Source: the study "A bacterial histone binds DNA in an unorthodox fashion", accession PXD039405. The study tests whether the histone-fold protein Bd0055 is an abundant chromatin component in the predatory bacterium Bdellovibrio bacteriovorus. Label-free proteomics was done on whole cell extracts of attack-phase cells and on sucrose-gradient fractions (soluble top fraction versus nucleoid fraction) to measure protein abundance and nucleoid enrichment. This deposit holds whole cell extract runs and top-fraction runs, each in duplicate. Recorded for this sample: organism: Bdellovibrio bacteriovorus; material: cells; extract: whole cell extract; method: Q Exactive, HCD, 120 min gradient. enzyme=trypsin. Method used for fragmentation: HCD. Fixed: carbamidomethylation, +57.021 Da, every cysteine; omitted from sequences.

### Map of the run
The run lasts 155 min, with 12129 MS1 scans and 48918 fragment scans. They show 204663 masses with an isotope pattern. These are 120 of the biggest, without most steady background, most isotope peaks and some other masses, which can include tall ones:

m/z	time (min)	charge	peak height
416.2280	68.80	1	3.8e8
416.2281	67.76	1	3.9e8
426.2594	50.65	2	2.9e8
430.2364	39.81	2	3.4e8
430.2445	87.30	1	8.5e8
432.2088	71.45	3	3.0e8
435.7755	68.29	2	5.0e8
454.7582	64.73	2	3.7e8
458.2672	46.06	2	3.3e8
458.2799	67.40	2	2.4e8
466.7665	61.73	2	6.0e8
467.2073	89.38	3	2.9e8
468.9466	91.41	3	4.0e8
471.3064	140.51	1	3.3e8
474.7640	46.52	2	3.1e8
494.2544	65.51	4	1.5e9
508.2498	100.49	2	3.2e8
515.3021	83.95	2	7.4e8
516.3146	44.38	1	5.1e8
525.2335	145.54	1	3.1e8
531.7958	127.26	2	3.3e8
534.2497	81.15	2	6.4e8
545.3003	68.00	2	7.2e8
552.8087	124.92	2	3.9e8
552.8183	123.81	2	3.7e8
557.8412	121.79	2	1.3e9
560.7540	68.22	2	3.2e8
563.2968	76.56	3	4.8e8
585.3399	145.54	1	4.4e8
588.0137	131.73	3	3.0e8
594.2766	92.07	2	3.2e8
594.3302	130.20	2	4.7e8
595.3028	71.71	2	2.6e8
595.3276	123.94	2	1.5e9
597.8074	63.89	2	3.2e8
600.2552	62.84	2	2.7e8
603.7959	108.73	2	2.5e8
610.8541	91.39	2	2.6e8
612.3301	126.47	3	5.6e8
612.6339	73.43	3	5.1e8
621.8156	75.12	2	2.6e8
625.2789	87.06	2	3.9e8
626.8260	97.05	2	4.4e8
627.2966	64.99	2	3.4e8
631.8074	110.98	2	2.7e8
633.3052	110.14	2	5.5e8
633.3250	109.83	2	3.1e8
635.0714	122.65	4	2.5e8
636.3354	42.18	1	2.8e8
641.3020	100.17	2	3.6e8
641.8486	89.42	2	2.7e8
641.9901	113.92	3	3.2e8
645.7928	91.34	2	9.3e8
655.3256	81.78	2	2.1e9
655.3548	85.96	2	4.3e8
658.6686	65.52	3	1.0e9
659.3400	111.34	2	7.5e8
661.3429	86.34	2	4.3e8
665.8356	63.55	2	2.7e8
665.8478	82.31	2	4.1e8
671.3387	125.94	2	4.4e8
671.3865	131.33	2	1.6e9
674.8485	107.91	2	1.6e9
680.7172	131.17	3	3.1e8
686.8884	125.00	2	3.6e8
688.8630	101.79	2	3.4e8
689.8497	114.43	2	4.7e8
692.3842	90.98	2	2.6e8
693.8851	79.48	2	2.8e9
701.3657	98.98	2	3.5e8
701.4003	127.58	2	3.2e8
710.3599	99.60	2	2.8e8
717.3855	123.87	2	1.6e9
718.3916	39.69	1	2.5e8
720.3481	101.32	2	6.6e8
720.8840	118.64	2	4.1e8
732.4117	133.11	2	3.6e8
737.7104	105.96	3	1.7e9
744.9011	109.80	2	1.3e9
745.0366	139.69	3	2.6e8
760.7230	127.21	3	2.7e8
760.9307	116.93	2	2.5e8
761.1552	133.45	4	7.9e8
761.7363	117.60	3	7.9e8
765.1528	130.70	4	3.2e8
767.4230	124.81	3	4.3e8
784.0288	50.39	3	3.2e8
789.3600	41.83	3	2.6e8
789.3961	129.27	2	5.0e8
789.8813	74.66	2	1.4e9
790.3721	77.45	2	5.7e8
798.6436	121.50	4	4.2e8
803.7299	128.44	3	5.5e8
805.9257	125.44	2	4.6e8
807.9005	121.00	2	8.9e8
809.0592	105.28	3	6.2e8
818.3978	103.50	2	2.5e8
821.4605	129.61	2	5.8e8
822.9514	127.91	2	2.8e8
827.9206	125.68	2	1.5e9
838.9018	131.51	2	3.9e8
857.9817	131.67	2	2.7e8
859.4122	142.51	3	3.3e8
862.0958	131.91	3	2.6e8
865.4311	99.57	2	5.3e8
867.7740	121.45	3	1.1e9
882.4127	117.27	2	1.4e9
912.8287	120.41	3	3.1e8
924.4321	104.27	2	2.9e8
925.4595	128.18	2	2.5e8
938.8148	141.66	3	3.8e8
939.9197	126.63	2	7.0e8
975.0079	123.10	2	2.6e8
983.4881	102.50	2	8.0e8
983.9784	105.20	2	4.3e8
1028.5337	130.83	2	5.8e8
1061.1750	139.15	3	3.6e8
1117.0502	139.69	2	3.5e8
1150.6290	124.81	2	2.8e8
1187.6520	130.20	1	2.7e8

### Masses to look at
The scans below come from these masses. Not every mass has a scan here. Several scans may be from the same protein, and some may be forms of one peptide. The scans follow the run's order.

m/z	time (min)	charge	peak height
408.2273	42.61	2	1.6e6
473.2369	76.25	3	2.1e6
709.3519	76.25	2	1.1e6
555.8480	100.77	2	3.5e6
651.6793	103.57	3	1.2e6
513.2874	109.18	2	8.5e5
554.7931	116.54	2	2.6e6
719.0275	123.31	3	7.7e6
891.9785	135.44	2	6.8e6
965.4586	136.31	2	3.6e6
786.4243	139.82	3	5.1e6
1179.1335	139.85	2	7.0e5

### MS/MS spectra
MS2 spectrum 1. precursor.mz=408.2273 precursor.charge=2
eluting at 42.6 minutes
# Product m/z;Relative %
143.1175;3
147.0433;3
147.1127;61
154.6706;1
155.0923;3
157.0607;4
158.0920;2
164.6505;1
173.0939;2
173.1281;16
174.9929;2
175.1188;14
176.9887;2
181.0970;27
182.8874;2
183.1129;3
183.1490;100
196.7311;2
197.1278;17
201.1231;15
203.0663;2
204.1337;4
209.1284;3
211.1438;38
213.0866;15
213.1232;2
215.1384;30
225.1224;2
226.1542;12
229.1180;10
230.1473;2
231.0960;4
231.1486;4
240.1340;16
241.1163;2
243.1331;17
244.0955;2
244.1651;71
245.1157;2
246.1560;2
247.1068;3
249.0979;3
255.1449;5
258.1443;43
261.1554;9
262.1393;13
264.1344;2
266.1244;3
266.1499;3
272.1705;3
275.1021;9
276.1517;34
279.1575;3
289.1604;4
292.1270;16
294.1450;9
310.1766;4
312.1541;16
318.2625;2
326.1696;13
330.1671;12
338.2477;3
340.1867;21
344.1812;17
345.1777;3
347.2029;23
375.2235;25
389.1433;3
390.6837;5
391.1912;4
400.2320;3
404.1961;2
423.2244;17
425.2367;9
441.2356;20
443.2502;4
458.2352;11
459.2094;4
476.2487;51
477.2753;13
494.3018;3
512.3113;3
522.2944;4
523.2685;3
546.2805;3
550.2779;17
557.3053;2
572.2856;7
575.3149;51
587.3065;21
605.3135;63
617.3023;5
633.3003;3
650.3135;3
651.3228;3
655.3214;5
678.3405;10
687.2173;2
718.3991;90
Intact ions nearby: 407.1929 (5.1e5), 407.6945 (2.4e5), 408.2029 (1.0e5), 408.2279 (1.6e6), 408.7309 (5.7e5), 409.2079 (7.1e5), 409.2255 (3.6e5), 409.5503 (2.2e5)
Proposed sequence: PLETVEK, 0.99
Protein: tRNA modification GTPase MnmE (mnmE, Q6MGL5)
What each peak is: y1 +K (147.1127); y2 +E (276.1517); y3 +V (375.2235); y5 +ET (605.3135); y6 +L (718.3991); b2 +PL (211.1438); b3 +E (340.1867); b4 +T (441.2356); y2-H2O (258.1443); y5-H2O (587.3065); b4-H2O (423.2244); b5-H2O (522.2944); a2 (183.1490); TV-CO internal (173.1281); TV-H2O internal (183.1129); TV internal (201.1231); ET-H2O internal (213.0866); LE-CO internal (215.1384); LE-H2O internal (225.1224); VE internal (229.1180); ET internal (231.0960); LE internal (243.1331); ETV-H2O internal (312.1541); LET-H2O internal (326.1696); ETV internal (330.1671); LET internal (344.1812); LETV internal (443.2502); ETVE internal (459.2094)

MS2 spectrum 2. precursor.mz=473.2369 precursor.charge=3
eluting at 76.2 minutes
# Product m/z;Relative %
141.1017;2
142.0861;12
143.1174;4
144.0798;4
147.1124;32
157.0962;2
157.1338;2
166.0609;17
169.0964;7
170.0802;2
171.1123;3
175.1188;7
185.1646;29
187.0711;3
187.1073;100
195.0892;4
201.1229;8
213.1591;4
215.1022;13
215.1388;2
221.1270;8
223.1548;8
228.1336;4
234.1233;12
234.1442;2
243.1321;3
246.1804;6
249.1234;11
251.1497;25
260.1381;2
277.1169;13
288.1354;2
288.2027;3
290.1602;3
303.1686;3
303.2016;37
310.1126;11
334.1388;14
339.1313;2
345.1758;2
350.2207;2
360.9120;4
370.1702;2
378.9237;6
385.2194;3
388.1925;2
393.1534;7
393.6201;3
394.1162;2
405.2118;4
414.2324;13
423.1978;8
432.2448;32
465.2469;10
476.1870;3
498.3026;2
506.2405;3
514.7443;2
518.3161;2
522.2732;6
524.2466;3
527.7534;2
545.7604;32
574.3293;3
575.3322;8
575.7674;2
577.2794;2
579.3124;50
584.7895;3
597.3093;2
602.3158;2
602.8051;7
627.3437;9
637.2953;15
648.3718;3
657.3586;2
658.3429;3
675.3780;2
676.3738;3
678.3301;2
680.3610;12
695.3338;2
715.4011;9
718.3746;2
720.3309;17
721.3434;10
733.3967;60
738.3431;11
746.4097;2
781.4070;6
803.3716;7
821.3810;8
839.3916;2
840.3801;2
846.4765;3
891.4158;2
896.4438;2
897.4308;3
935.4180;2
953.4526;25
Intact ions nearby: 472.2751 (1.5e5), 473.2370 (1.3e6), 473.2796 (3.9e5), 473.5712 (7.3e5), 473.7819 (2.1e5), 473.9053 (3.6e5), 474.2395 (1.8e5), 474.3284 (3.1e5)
Proposed sequence: DVIHGDTTFEGVK, 0.99
Protein: tRNA modification GTPase MnmE (mnmE, Q6MGL5)
What each peak is: y1 +K (147.1124); y2 +V (246.1804); y3 +G (303.2016); y4 +E (432.2448); y5 +F (579.3124); y5 2+ (290.1602); y6 +T (680.3610); y7 +T (781.4070); y8 +D (896.4438); y9 +G (953.4526); y10 2+ +H (545.7604); b2 +DV (215.1022); b4 +IH (465.2469); b5 +G (522.2732); b6 +D (637.2953); b7 +T (738.3431); b8 +T (839.3916); y4-H2O (414.2324); b7-H2O (720.3309); b8-H2O (821.3810); a2 (187.1073); GV internal (157.0962); VI-CO internal (185.1646); EG internal (187.0711); HG internal (195.0892); VI internal (213.1591); TF-CO internal (221.1270); IH-CO internal (223.1548); TF internal (249.1234); IH internal (251.1497); FE internal (277.1169); HGD internal (310.1126); FEG internal (334.1388); VIH internal (350.2207); IHGD internal (423.1978)

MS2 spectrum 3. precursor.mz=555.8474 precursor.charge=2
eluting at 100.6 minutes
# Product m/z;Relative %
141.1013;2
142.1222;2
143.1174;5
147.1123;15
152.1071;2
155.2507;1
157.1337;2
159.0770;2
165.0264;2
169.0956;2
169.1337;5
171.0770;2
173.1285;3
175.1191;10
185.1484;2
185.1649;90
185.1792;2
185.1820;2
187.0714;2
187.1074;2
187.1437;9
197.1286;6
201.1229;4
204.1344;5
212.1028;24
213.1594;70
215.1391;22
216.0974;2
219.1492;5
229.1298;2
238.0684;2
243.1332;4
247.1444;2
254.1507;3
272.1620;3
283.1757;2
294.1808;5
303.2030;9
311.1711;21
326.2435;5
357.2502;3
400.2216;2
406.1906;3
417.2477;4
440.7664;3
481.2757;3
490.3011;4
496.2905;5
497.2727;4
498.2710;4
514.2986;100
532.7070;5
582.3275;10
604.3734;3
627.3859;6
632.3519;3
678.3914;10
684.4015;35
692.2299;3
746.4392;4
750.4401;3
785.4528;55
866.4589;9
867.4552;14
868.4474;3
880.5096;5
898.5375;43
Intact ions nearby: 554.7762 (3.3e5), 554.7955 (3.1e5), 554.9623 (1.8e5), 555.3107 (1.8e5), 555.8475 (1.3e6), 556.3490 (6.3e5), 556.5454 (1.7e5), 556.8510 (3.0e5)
Proposed sequence: IVLTGLPNVGK, 0.99
Protein: tRNA modification GTPase MnmE (mnmE, Q6MGL5)
What each peak is: y1 +K (147.1123); y2 +G (204.1344); y3 +V (303.2030); y4 +N (417.2477); y5 +P (514.2986); y6 +L (627.3859); y7 +G (684.4015); y8 +T (785.4528); y9 +L (898.5375); b2 +IV (213.1594); b3 +L (326.2435); y2-NH3 (187.1074); y4-NH3 (400.2216); y5-NH3 (497.2727); y9-H2O 2+ (440.7664); y10-H2O 2+ (490.3011); a2 (185.1649); TG internal (159.0770); LT-CO internal (187.1437); LT-H2O internal (197.1286); PN internal (212.1028); LT internal (215.1391); LTG-H2O internal (254.1507); LTG internal (272.1620); PNV internal (311.1711)

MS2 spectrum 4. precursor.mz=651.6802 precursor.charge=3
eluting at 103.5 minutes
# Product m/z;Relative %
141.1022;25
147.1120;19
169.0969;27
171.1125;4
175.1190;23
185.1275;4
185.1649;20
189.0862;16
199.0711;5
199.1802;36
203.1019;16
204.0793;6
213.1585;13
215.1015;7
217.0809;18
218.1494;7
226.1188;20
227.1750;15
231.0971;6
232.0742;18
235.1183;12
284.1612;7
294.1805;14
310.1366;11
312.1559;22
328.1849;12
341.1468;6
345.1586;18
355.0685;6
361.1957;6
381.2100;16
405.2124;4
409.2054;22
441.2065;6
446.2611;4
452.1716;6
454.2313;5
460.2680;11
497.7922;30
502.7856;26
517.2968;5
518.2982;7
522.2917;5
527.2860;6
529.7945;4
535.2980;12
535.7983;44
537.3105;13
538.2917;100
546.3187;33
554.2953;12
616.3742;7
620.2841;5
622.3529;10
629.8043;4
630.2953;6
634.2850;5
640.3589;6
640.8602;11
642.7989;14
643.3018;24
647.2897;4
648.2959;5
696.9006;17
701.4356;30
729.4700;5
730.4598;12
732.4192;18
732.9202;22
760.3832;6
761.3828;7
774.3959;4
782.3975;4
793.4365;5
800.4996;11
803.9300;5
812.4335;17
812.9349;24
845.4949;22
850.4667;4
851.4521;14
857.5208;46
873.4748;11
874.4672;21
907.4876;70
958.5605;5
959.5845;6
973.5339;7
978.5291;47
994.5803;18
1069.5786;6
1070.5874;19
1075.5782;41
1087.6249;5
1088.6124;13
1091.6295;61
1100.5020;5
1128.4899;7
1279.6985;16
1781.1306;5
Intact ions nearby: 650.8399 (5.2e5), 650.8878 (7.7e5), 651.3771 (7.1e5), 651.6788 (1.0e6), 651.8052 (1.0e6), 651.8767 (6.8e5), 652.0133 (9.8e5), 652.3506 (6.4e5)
Proposed sequence: DTICAISTPHGVGGISVIR, 0.99
Protein: tRNA modification GTPase MnmE (mnmE, Q6MGL5)
What each peak is: y1 +R (175.1190); y7 (701.4356); y8 +V (800.4996); y9 +G (857.5208); y10 +H (994.5803); y10 2+ (497.7922); y11 +P (1091.6295); y11 2+ (546.3187); y13 +ST (1279.6985); y13 2+ (640.3589); y14 2+ +I (696.9006); y15 2+ +A (732.4192); y16 2+ +C (812.4335); b2 +DT (217.0809); y11-H2O 2+ (537.3105); b2-H2O (199.0711); b3-H2O (312.1559); a2 (189.0862); ICA internal (345.1586); y15 2+ isotope (732.9202); y16 2+ isotope (812.9349)

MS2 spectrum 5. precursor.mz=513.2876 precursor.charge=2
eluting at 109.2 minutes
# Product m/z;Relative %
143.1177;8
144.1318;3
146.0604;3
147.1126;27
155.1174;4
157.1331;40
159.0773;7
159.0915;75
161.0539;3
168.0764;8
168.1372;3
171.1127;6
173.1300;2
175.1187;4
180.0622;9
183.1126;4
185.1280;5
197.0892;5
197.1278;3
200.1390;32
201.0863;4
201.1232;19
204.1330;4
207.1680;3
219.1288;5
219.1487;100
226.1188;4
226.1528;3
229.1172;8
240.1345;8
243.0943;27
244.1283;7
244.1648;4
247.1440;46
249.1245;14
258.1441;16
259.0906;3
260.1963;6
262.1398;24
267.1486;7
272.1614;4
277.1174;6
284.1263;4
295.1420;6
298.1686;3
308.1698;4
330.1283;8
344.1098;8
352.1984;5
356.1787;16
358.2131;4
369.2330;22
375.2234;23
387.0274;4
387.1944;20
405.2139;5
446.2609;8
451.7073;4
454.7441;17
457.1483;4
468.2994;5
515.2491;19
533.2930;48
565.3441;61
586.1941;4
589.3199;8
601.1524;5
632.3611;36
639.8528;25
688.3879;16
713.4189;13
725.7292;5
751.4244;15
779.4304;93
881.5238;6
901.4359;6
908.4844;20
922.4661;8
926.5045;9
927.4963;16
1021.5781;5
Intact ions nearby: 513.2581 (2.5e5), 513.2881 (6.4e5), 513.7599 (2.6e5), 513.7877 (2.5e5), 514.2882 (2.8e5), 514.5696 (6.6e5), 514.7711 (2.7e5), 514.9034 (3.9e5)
Proposed sequence: VFFVSALDK, 0.99
Protein: tRNA modification GTPase MnmE (mnmE, Q6MGL5)
What each peak is: y1 +K (147.1126); y2 +D (262.1398); y3 +L (375.2234); y4 +A (446.2609); y5 +S (533.2930); y5 2+ (267.1486); y6 +V (632.3611); y7 +F (779.4304); y8 +F (926.5045); b2 +VF (247.1440); y2-H2O (244.1283); y5-H2O 2+ (258.1441); y6-NH3 2+ (308.1698); y8-H2O (908.4844); y8-H2O 2+ (454.7441); a2 (219.1487); AL-CO internal (157.1331); SA internal (159.0773); AL internal (185.1280); LD-CO internal (201.1232); LD internal (229.1172); SAL internal (272.1614); FF internal (295.1420); FVSA internal (405.2139)

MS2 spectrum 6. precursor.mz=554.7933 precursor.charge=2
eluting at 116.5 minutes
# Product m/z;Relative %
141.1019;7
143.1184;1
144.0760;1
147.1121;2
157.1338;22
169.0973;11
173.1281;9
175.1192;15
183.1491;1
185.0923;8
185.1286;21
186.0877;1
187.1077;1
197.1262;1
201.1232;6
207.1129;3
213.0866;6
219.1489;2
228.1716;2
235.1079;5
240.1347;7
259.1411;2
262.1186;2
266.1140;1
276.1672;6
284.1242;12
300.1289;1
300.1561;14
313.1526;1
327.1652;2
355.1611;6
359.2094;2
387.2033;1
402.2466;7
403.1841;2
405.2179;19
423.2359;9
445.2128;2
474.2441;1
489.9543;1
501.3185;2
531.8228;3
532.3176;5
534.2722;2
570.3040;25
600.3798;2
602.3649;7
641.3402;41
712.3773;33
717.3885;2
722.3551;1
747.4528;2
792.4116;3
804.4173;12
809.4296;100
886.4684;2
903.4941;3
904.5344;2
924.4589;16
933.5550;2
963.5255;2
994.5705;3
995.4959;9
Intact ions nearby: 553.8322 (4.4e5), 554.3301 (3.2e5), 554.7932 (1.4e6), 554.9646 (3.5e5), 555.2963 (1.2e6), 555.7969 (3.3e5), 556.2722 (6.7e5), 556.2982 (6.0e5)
Proposed sequence: LADPAAFFTR, 0.99
Protein: tRNA modification GTPase MnmE (mnmE, Q6MGL5)
What each peak is: y1 +R (175.1192); y2 +T (276.1672); y3 +F (423.2359); y4 +F (570.3040); y5 +A (641.3402); y6 +A (712.3773); y7 +P (809.4296); y7 2+ (405.2179); y8 +D (924.4589); y9 +A (995.4959); b2 +LA (185.1286); b3 +D (300.1561); y2-NH3 (259.1411); y7-NH3 (792.4116); a2 (157.1338); PA-CO internal (141.1019); PA internal (169.0973); DP-CO internal (185.0923); DP internal (213.0866); PAA internal (240.1347); ADP internal (284.1242); ADPA internal (355.1611); PAAF internal (387.2033); PAAFF internal (534.2722)

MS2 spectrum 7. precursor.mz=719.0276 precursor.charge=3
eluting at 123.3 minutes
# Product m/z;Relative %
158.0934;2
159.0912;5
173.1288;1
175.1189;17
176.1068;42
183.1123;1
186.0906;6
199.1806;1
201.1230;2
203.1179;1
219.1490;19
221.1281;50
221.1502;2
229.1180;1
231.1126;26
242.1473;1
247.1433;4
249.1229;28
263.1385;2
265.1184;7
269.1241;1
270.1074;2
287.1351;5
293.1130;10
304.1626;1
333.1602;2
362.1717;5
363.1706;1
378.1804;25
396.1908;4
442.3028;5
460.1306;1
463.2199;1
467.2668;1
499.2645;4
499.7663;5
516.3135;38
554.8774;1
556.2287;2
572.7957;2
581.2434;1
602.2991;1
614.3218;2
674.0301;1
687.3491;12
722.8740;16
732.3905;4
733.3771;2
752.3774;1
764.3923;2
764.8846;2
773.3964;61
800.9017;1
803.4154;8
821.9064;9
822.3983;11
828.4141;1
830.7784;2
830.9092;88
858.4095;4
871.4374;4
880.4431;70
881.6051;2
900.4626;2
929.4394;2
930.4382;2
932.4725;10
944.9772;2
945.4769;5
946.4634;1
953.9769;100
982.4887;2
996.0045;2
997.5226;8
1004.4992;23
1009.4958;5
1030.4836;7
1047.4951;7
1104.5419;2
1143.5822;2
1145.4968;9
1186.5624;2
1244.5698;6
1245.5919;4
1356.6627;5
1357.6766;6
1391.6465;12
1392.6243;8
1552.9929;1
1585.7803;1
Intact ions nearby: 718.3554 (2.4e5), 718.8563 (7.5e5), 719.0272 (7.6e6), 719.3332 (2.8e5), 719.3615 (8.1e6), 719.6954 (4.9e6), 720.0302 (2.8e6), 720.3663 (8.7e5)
Proposed sequence: FTFVDTAGLRDEATDLVER, 0.99
Protein: tRNA modification GTPase MnmE (mnmE, Q6MGL5)
What each peak is: y1 +R (175.1189); y2 +E (304.1626); y4 +LV (516.3135); y6 +TD (732.3905); y8 +EA (932.4725); y9 +D (1047.4951); y10 2+ +R (602.2991); y12 2+ +GL (687.3491); y13 2+ +A (722.8740); y14 2+ +T (773.3964); y15 2+ +D (830.9092); y16 2+ +V (880.4431); y17 2+ +F (953.9769); y18 2+ +T (1004.4992); b2 +FT (249.1229); b3 +F (396.1908); y1-NH3 (158.0934); y2-NH3 (287.1351); y10-NH3 (1186.5624); y12-NH3 (1356.6627); y14-H2O 2+ (764.3923); y14-NH3 2+ (764.8846); y15-H2O 2+ (821.9064); y15-NH3 2+ (822.3983); y16-H2O 2+ (871.4374); y17-H2O 2+ (944.9772); b2-H2O (231.1126); b3-H2O (378.1804); a2 (221.1281); DL-CO internal (201.1230); FV-CO internal (219.1490); DL internal (229.1180); AGL internal (242.1473); FV internal (247.1433); FVD internal (362.1717); TFVD internal (463.2199); y12-NH3 isotope (1357.6766)

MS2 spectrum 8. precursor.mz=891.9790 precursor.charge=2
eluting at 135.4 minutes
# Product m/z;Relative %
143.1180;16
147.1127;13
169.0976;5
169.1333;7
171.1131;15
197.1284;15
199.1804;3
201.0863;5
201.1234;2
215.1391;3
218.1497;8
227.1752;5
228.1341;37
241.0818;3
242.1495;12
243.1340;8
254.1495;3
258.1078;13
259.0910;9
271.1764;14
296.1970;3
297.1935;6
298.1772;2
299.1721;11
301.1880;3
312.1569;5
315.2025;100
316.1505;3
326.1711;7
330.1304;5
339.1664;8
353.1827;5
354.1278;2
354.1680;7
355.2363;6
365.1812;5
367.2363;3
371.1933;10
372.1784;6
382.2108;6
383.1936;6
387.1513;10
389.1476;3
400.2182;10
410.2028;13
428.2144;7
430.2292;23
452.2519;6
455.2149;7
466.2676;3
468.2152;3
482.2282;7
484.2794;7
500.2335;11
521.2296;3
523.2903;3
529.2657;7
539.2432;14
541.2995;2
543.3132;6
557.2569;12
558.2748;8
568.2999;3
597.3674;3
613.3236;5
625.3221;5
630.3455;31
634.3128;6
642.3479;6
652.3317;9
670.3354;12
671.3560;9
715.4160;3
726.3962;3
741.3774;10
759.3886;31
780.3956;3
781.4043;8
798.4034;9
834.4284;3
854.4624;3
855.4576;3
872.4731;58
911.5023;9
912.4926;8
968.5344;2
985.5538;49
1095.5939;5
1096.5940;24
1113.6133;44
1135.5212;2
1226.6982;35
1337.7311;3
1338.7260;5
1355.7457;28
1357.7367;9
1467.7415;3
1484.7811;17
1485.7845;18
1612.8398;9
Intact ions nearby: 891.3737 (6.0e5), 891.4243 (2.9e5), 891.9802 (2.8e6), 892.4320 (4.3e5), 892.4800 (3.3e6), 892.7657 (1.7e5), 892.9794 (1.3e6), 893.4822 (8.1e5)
Proposed sequence: GLGAEELQILESLDPAK, 0.99
Protein: tRNA modification GTPase MnmE (mnmE, Q6MGL5)
What each peak is: y1 +K (147.1127); y2 +A (218.1497); y3 +P (315.2025); y4 +D (430.2292); y5 +L (543.3132); y6 +S (630.3455); y7 +E (759.3886); y8 +L (872.4731); y9 +I (985.5538); y10 +Q (1113.6133); y11 +L (1226.6982); y12 +E (1355.7457); y13 +E (1484.7811); y15 +GA (1612.8398); b2 +GL (171.1131); b3 +G (228.1341); b4 +A (299.1721); b5 +E (428.2144); b6 +E (557.2569); b7 +L (670.3354); b8 +Q (798.4034); y2-NH3 (201.1234); y3-H2O (297.1935); y3-NH3 (298.1772); y6-NH3 (613.3236); y7-H2O (741.3774); y8-H2O (854.4624); y9-NH3 (968.5344); y9-H2O 2+ (484.2794); y10-H2O (1095.5939); y10-NH3 (1096.5940); y12-H2O (1337.7311); y12-NH3 (1338.7260); b5-H2O (410.2028); b6-H2O (539.2432); b7-H2O (652.3317); b8-H2O (780.3956); a2 (143.1180); a4 (271.1764); a5 (400.2182); a7 (642.3479); PA internal (169.0976); IL-CO internal (199.1804); AE internal (201.0863); EL-CO internal (215.1391); IL internal (227.1752); EE-H2O internal (241.0818); LQ internal (242.1495); EL internal (243.1340); GAE internal (258.1078); EE internal (259.0910); SLD internal (316.1505); LDP internal (326.1711); AEE internal (330.1304); ELQ-H2O internal (353.1827); EEL-H2O internal (354.1680); LQI internal (355.2363); ELQ internal (371.1933); EEL internal (372.1784); GAEE internal (387.1513); EELQ internal (500.2335); y13 isotope (1485.7845)

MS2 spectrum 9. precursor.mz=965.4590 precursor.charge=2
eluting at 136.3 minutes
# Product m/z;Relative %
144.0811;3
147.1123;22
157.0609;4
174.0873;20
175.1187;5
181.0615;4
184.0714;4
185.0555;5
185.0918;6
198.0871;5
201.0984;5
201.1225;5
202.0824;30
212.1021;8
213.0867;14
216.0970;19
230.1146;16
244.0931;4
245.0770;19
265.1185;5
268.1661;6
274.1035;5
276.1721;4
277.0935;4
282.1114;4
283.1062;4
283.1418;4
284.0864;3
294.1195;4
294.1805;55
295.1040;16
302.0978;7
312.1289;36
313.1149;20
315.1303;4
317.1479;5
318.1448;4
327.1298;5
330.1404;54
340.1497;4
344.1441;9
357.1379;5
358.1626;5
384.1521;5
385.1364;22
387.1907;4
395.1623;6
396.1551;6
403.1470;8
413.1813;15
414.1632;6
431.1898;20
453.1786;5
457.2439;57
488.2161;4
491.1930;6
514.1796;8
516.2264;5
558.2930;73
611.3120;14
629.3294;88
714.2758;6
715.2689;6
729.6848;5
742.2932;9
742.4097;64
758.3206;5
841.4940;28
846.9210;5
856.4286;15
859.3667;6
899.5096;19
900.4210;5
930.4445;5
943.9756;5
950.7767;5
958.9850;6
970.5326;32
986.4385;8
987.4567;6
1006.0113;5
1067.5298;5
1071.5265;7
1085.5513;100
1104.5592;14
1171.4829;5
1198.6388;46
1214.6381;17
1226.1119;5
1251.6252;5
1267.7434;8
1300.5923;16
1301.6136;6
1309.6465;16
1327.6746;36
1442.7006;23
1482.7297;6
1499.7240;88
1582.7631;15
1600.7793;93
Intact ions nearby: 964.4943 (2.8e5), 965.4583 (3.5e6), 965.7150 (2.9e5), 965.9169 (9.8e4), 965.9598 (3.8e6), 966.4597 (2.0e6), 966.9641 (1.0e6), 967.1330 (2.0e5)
Proposed sequence: NSQTGDEIDEVLATYFK, 0.99
Protein: tRNA modification GTPase MnmE (mnmE, Q6MGL5)
What each peak is: y1 +K (147.1123); y2 +F (294.1805); y3 +Y (457.2439); y4 +T (558.2930); y5 +A (629.3294); y6 +L (742.4097); y7 +V (841.4940); y8 +E (970.5326); y9 +D (1085.5513); y10 +I (1198.6388); y11 +E (1327.6746); y12 +D (1442.7006); y13 +G (1499.7240); y14 +T (1600.7793); b2 +NS (202.0824); b3 +Q (330.1404); b4 +T (431.1898); b5 +G (488.2161); y2-H2O (276.1721); y5-H2O (611.3120); y9-H2O (1067.5298); y11-H2O (1309.6465); y14-H2O (1582.7631); b2-H2O (184.0714); b2-NH3 (185.0555); b3-H2O (312.1289); b3-NH3 (313.1149); b4-H2O (413.1813); b4-NH3 (414.1632); b7-H2O (714.2758); b11-NH3 (1171.4829); a2 (174.0873); SQ-H2O internal (198.0871); QT-H2O internal (212.1021); SQ internal (216.0970); QT internal (230.1146); DE internal (245.0770); TY internal (265.1185); TGD internal (274.1035); GDE-H2O internal (284.0864); GDE internal (302.0978); SQT internal (317.1479); DEI-H2O internal (340.1497); DEV internal (344.1441); DEI internal (358.1626); TGDE internal (403.1470)

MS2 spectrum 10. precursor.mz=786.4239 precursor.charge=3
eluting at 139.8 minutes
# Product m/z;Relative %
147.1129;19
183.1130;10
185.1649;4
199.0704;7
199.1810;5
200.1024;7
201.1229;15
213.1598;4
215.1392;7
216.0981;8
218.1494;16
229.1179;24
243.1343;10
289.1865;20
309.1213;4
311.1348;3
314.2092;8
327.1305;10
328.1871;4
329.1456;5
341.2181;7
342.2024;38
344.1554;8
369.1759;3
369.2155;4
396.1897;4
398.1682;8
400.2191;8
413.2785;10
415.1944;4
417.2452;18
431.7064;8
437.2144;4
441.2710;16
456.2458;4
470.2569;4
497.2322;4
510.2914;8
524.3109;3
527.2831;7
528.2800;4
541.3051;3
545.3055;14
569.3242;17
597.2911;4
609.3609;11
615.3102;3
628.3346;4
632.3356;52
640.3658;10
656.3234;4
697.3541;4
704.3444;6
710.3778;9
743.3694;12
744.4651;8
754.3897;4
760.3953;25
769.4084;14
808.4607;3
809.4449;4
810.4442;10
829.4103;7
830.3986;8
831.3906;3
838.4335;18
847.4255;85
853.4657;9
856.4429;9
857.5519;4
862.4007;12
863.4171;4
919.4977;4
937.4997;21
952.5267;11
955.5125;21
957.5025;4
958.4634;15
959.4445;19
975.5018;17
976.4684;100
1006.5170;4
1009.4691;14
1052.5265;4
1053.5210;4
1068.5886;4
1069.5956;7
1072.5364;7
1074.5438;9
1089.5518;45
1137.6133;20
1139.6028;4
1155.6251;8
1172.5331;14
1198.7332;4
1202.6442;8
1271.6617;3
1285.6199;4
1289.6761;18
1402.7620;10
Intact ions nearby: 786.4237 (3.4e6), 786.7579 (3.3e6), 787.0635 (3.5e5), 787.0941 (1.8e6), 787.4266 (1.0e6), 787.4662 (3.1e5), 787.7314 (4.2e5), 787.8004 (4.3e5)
Proposed sequence: LDLVQAESVLSLIESQSQQAAK, 0.99
Protein: tRNA modification GTPase MnmE (mnmE, Q6MGL5)
What each peak is: y1 +K (147.1129); y2 +A (218.1494); y3 +A (289.1865); y4 +Q (417.2452); y5 +Q (545.3055); y6 +S (632.3356); y7 +Q (760.3953); y8 +S (847.4255); y9 +E (976.4684); y10 +I (1089.5518); y11 +L (1202.6442); y12 +S (1289.6761); y13 +L (1402.7620); b2 +LD (229.1179); b3 +L (342.2024); b4 +V (441.2710); b5 +Q (569.3242); b6 +A (640.3658); b7 +E (769.4084); b8 +S (856.4429); b9 +V (955.5125); b10 +L (1068.5886); b11 +S (1155.6251); y4-NH3 (400.2191); y5-NH3 (528.2800); y6-NH3 (615.3102); y7-NH3 (743.3694); y8-H2O (829.4103); y8-NH3 (830.3986); y9-H2O (958.4634); y9-NH3 (959.4445); y12-H2O (1271.6617); b8-H2O (838.4335); b9-H2O (937.4997); b11-H2O (1137.6133); a2 (201.1229); a3 (314.2092); a4 (413.2785); LV-CO internal (185.1649); QA internal (200.1024); LV internal (213.1598); IE-CO internal (215.1392); SQ internal (216.0981); IE internal (243.1343); QAE-H2O internal (311.1348); DLV internal (328.1871); QAE internal (329.1456); LVQ internal (341.2181); QSQ internal (344.1554); SQQA internal (415.1944); DLVQ internal (456.2458)
Looks chimeric with: HDALPEQAFYLVGTIEDAIEK, 3+, precursor 787.07. Ions: b4 (437.2144); y6 (704.3444); b8 (862.4007); y9 (975.5018); b9 (1009.4691); b10 (1172.5331); b11 (1285.6199)

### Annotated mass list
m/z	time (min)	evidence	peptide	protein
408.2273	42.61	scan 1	PLETVEK	mnmE
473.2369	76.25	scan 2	DVIHGDTTFEGVK	mnmE
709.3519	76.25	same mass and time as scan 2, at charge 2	DVIHGDTTFEGVK	mnmE
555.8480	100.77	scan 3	IVLTGLPNVGK	mnmE
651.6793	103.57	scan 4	DTICAISTPHGVGGISVIR	mnmE
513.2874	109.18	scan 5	VFFVSALDK	mnmE
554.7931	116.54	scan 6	LADPAAFFTR	mnmE
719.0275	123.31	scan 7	FTFVDTAGLRDEATDLVER	mnmE
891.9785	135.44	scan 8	GLGAEELQILESLDPAK	mnmE
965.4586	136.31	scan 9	NSQTGDEIDEVLATYFK	mnmE
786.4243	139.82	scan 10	LDLVQAESVLSLIESQSQQAAK	mnmE
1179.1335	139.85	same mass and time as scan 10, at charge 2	LDLVQAESVLSLIESQSQQAAK	mnmE

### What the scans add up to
- Scans 1, 2, 3, 4, 5, 6, 7, 8, 9 and 10: 10 peptides of tRNA modification GTPase MnmE (mnmE, Q6MGL5). These scans cover residues 12-30, 63-79, 131-152, 229-239, 263-294, 319-335, 351-357, 368-377 and 379-387 of its 479 residues.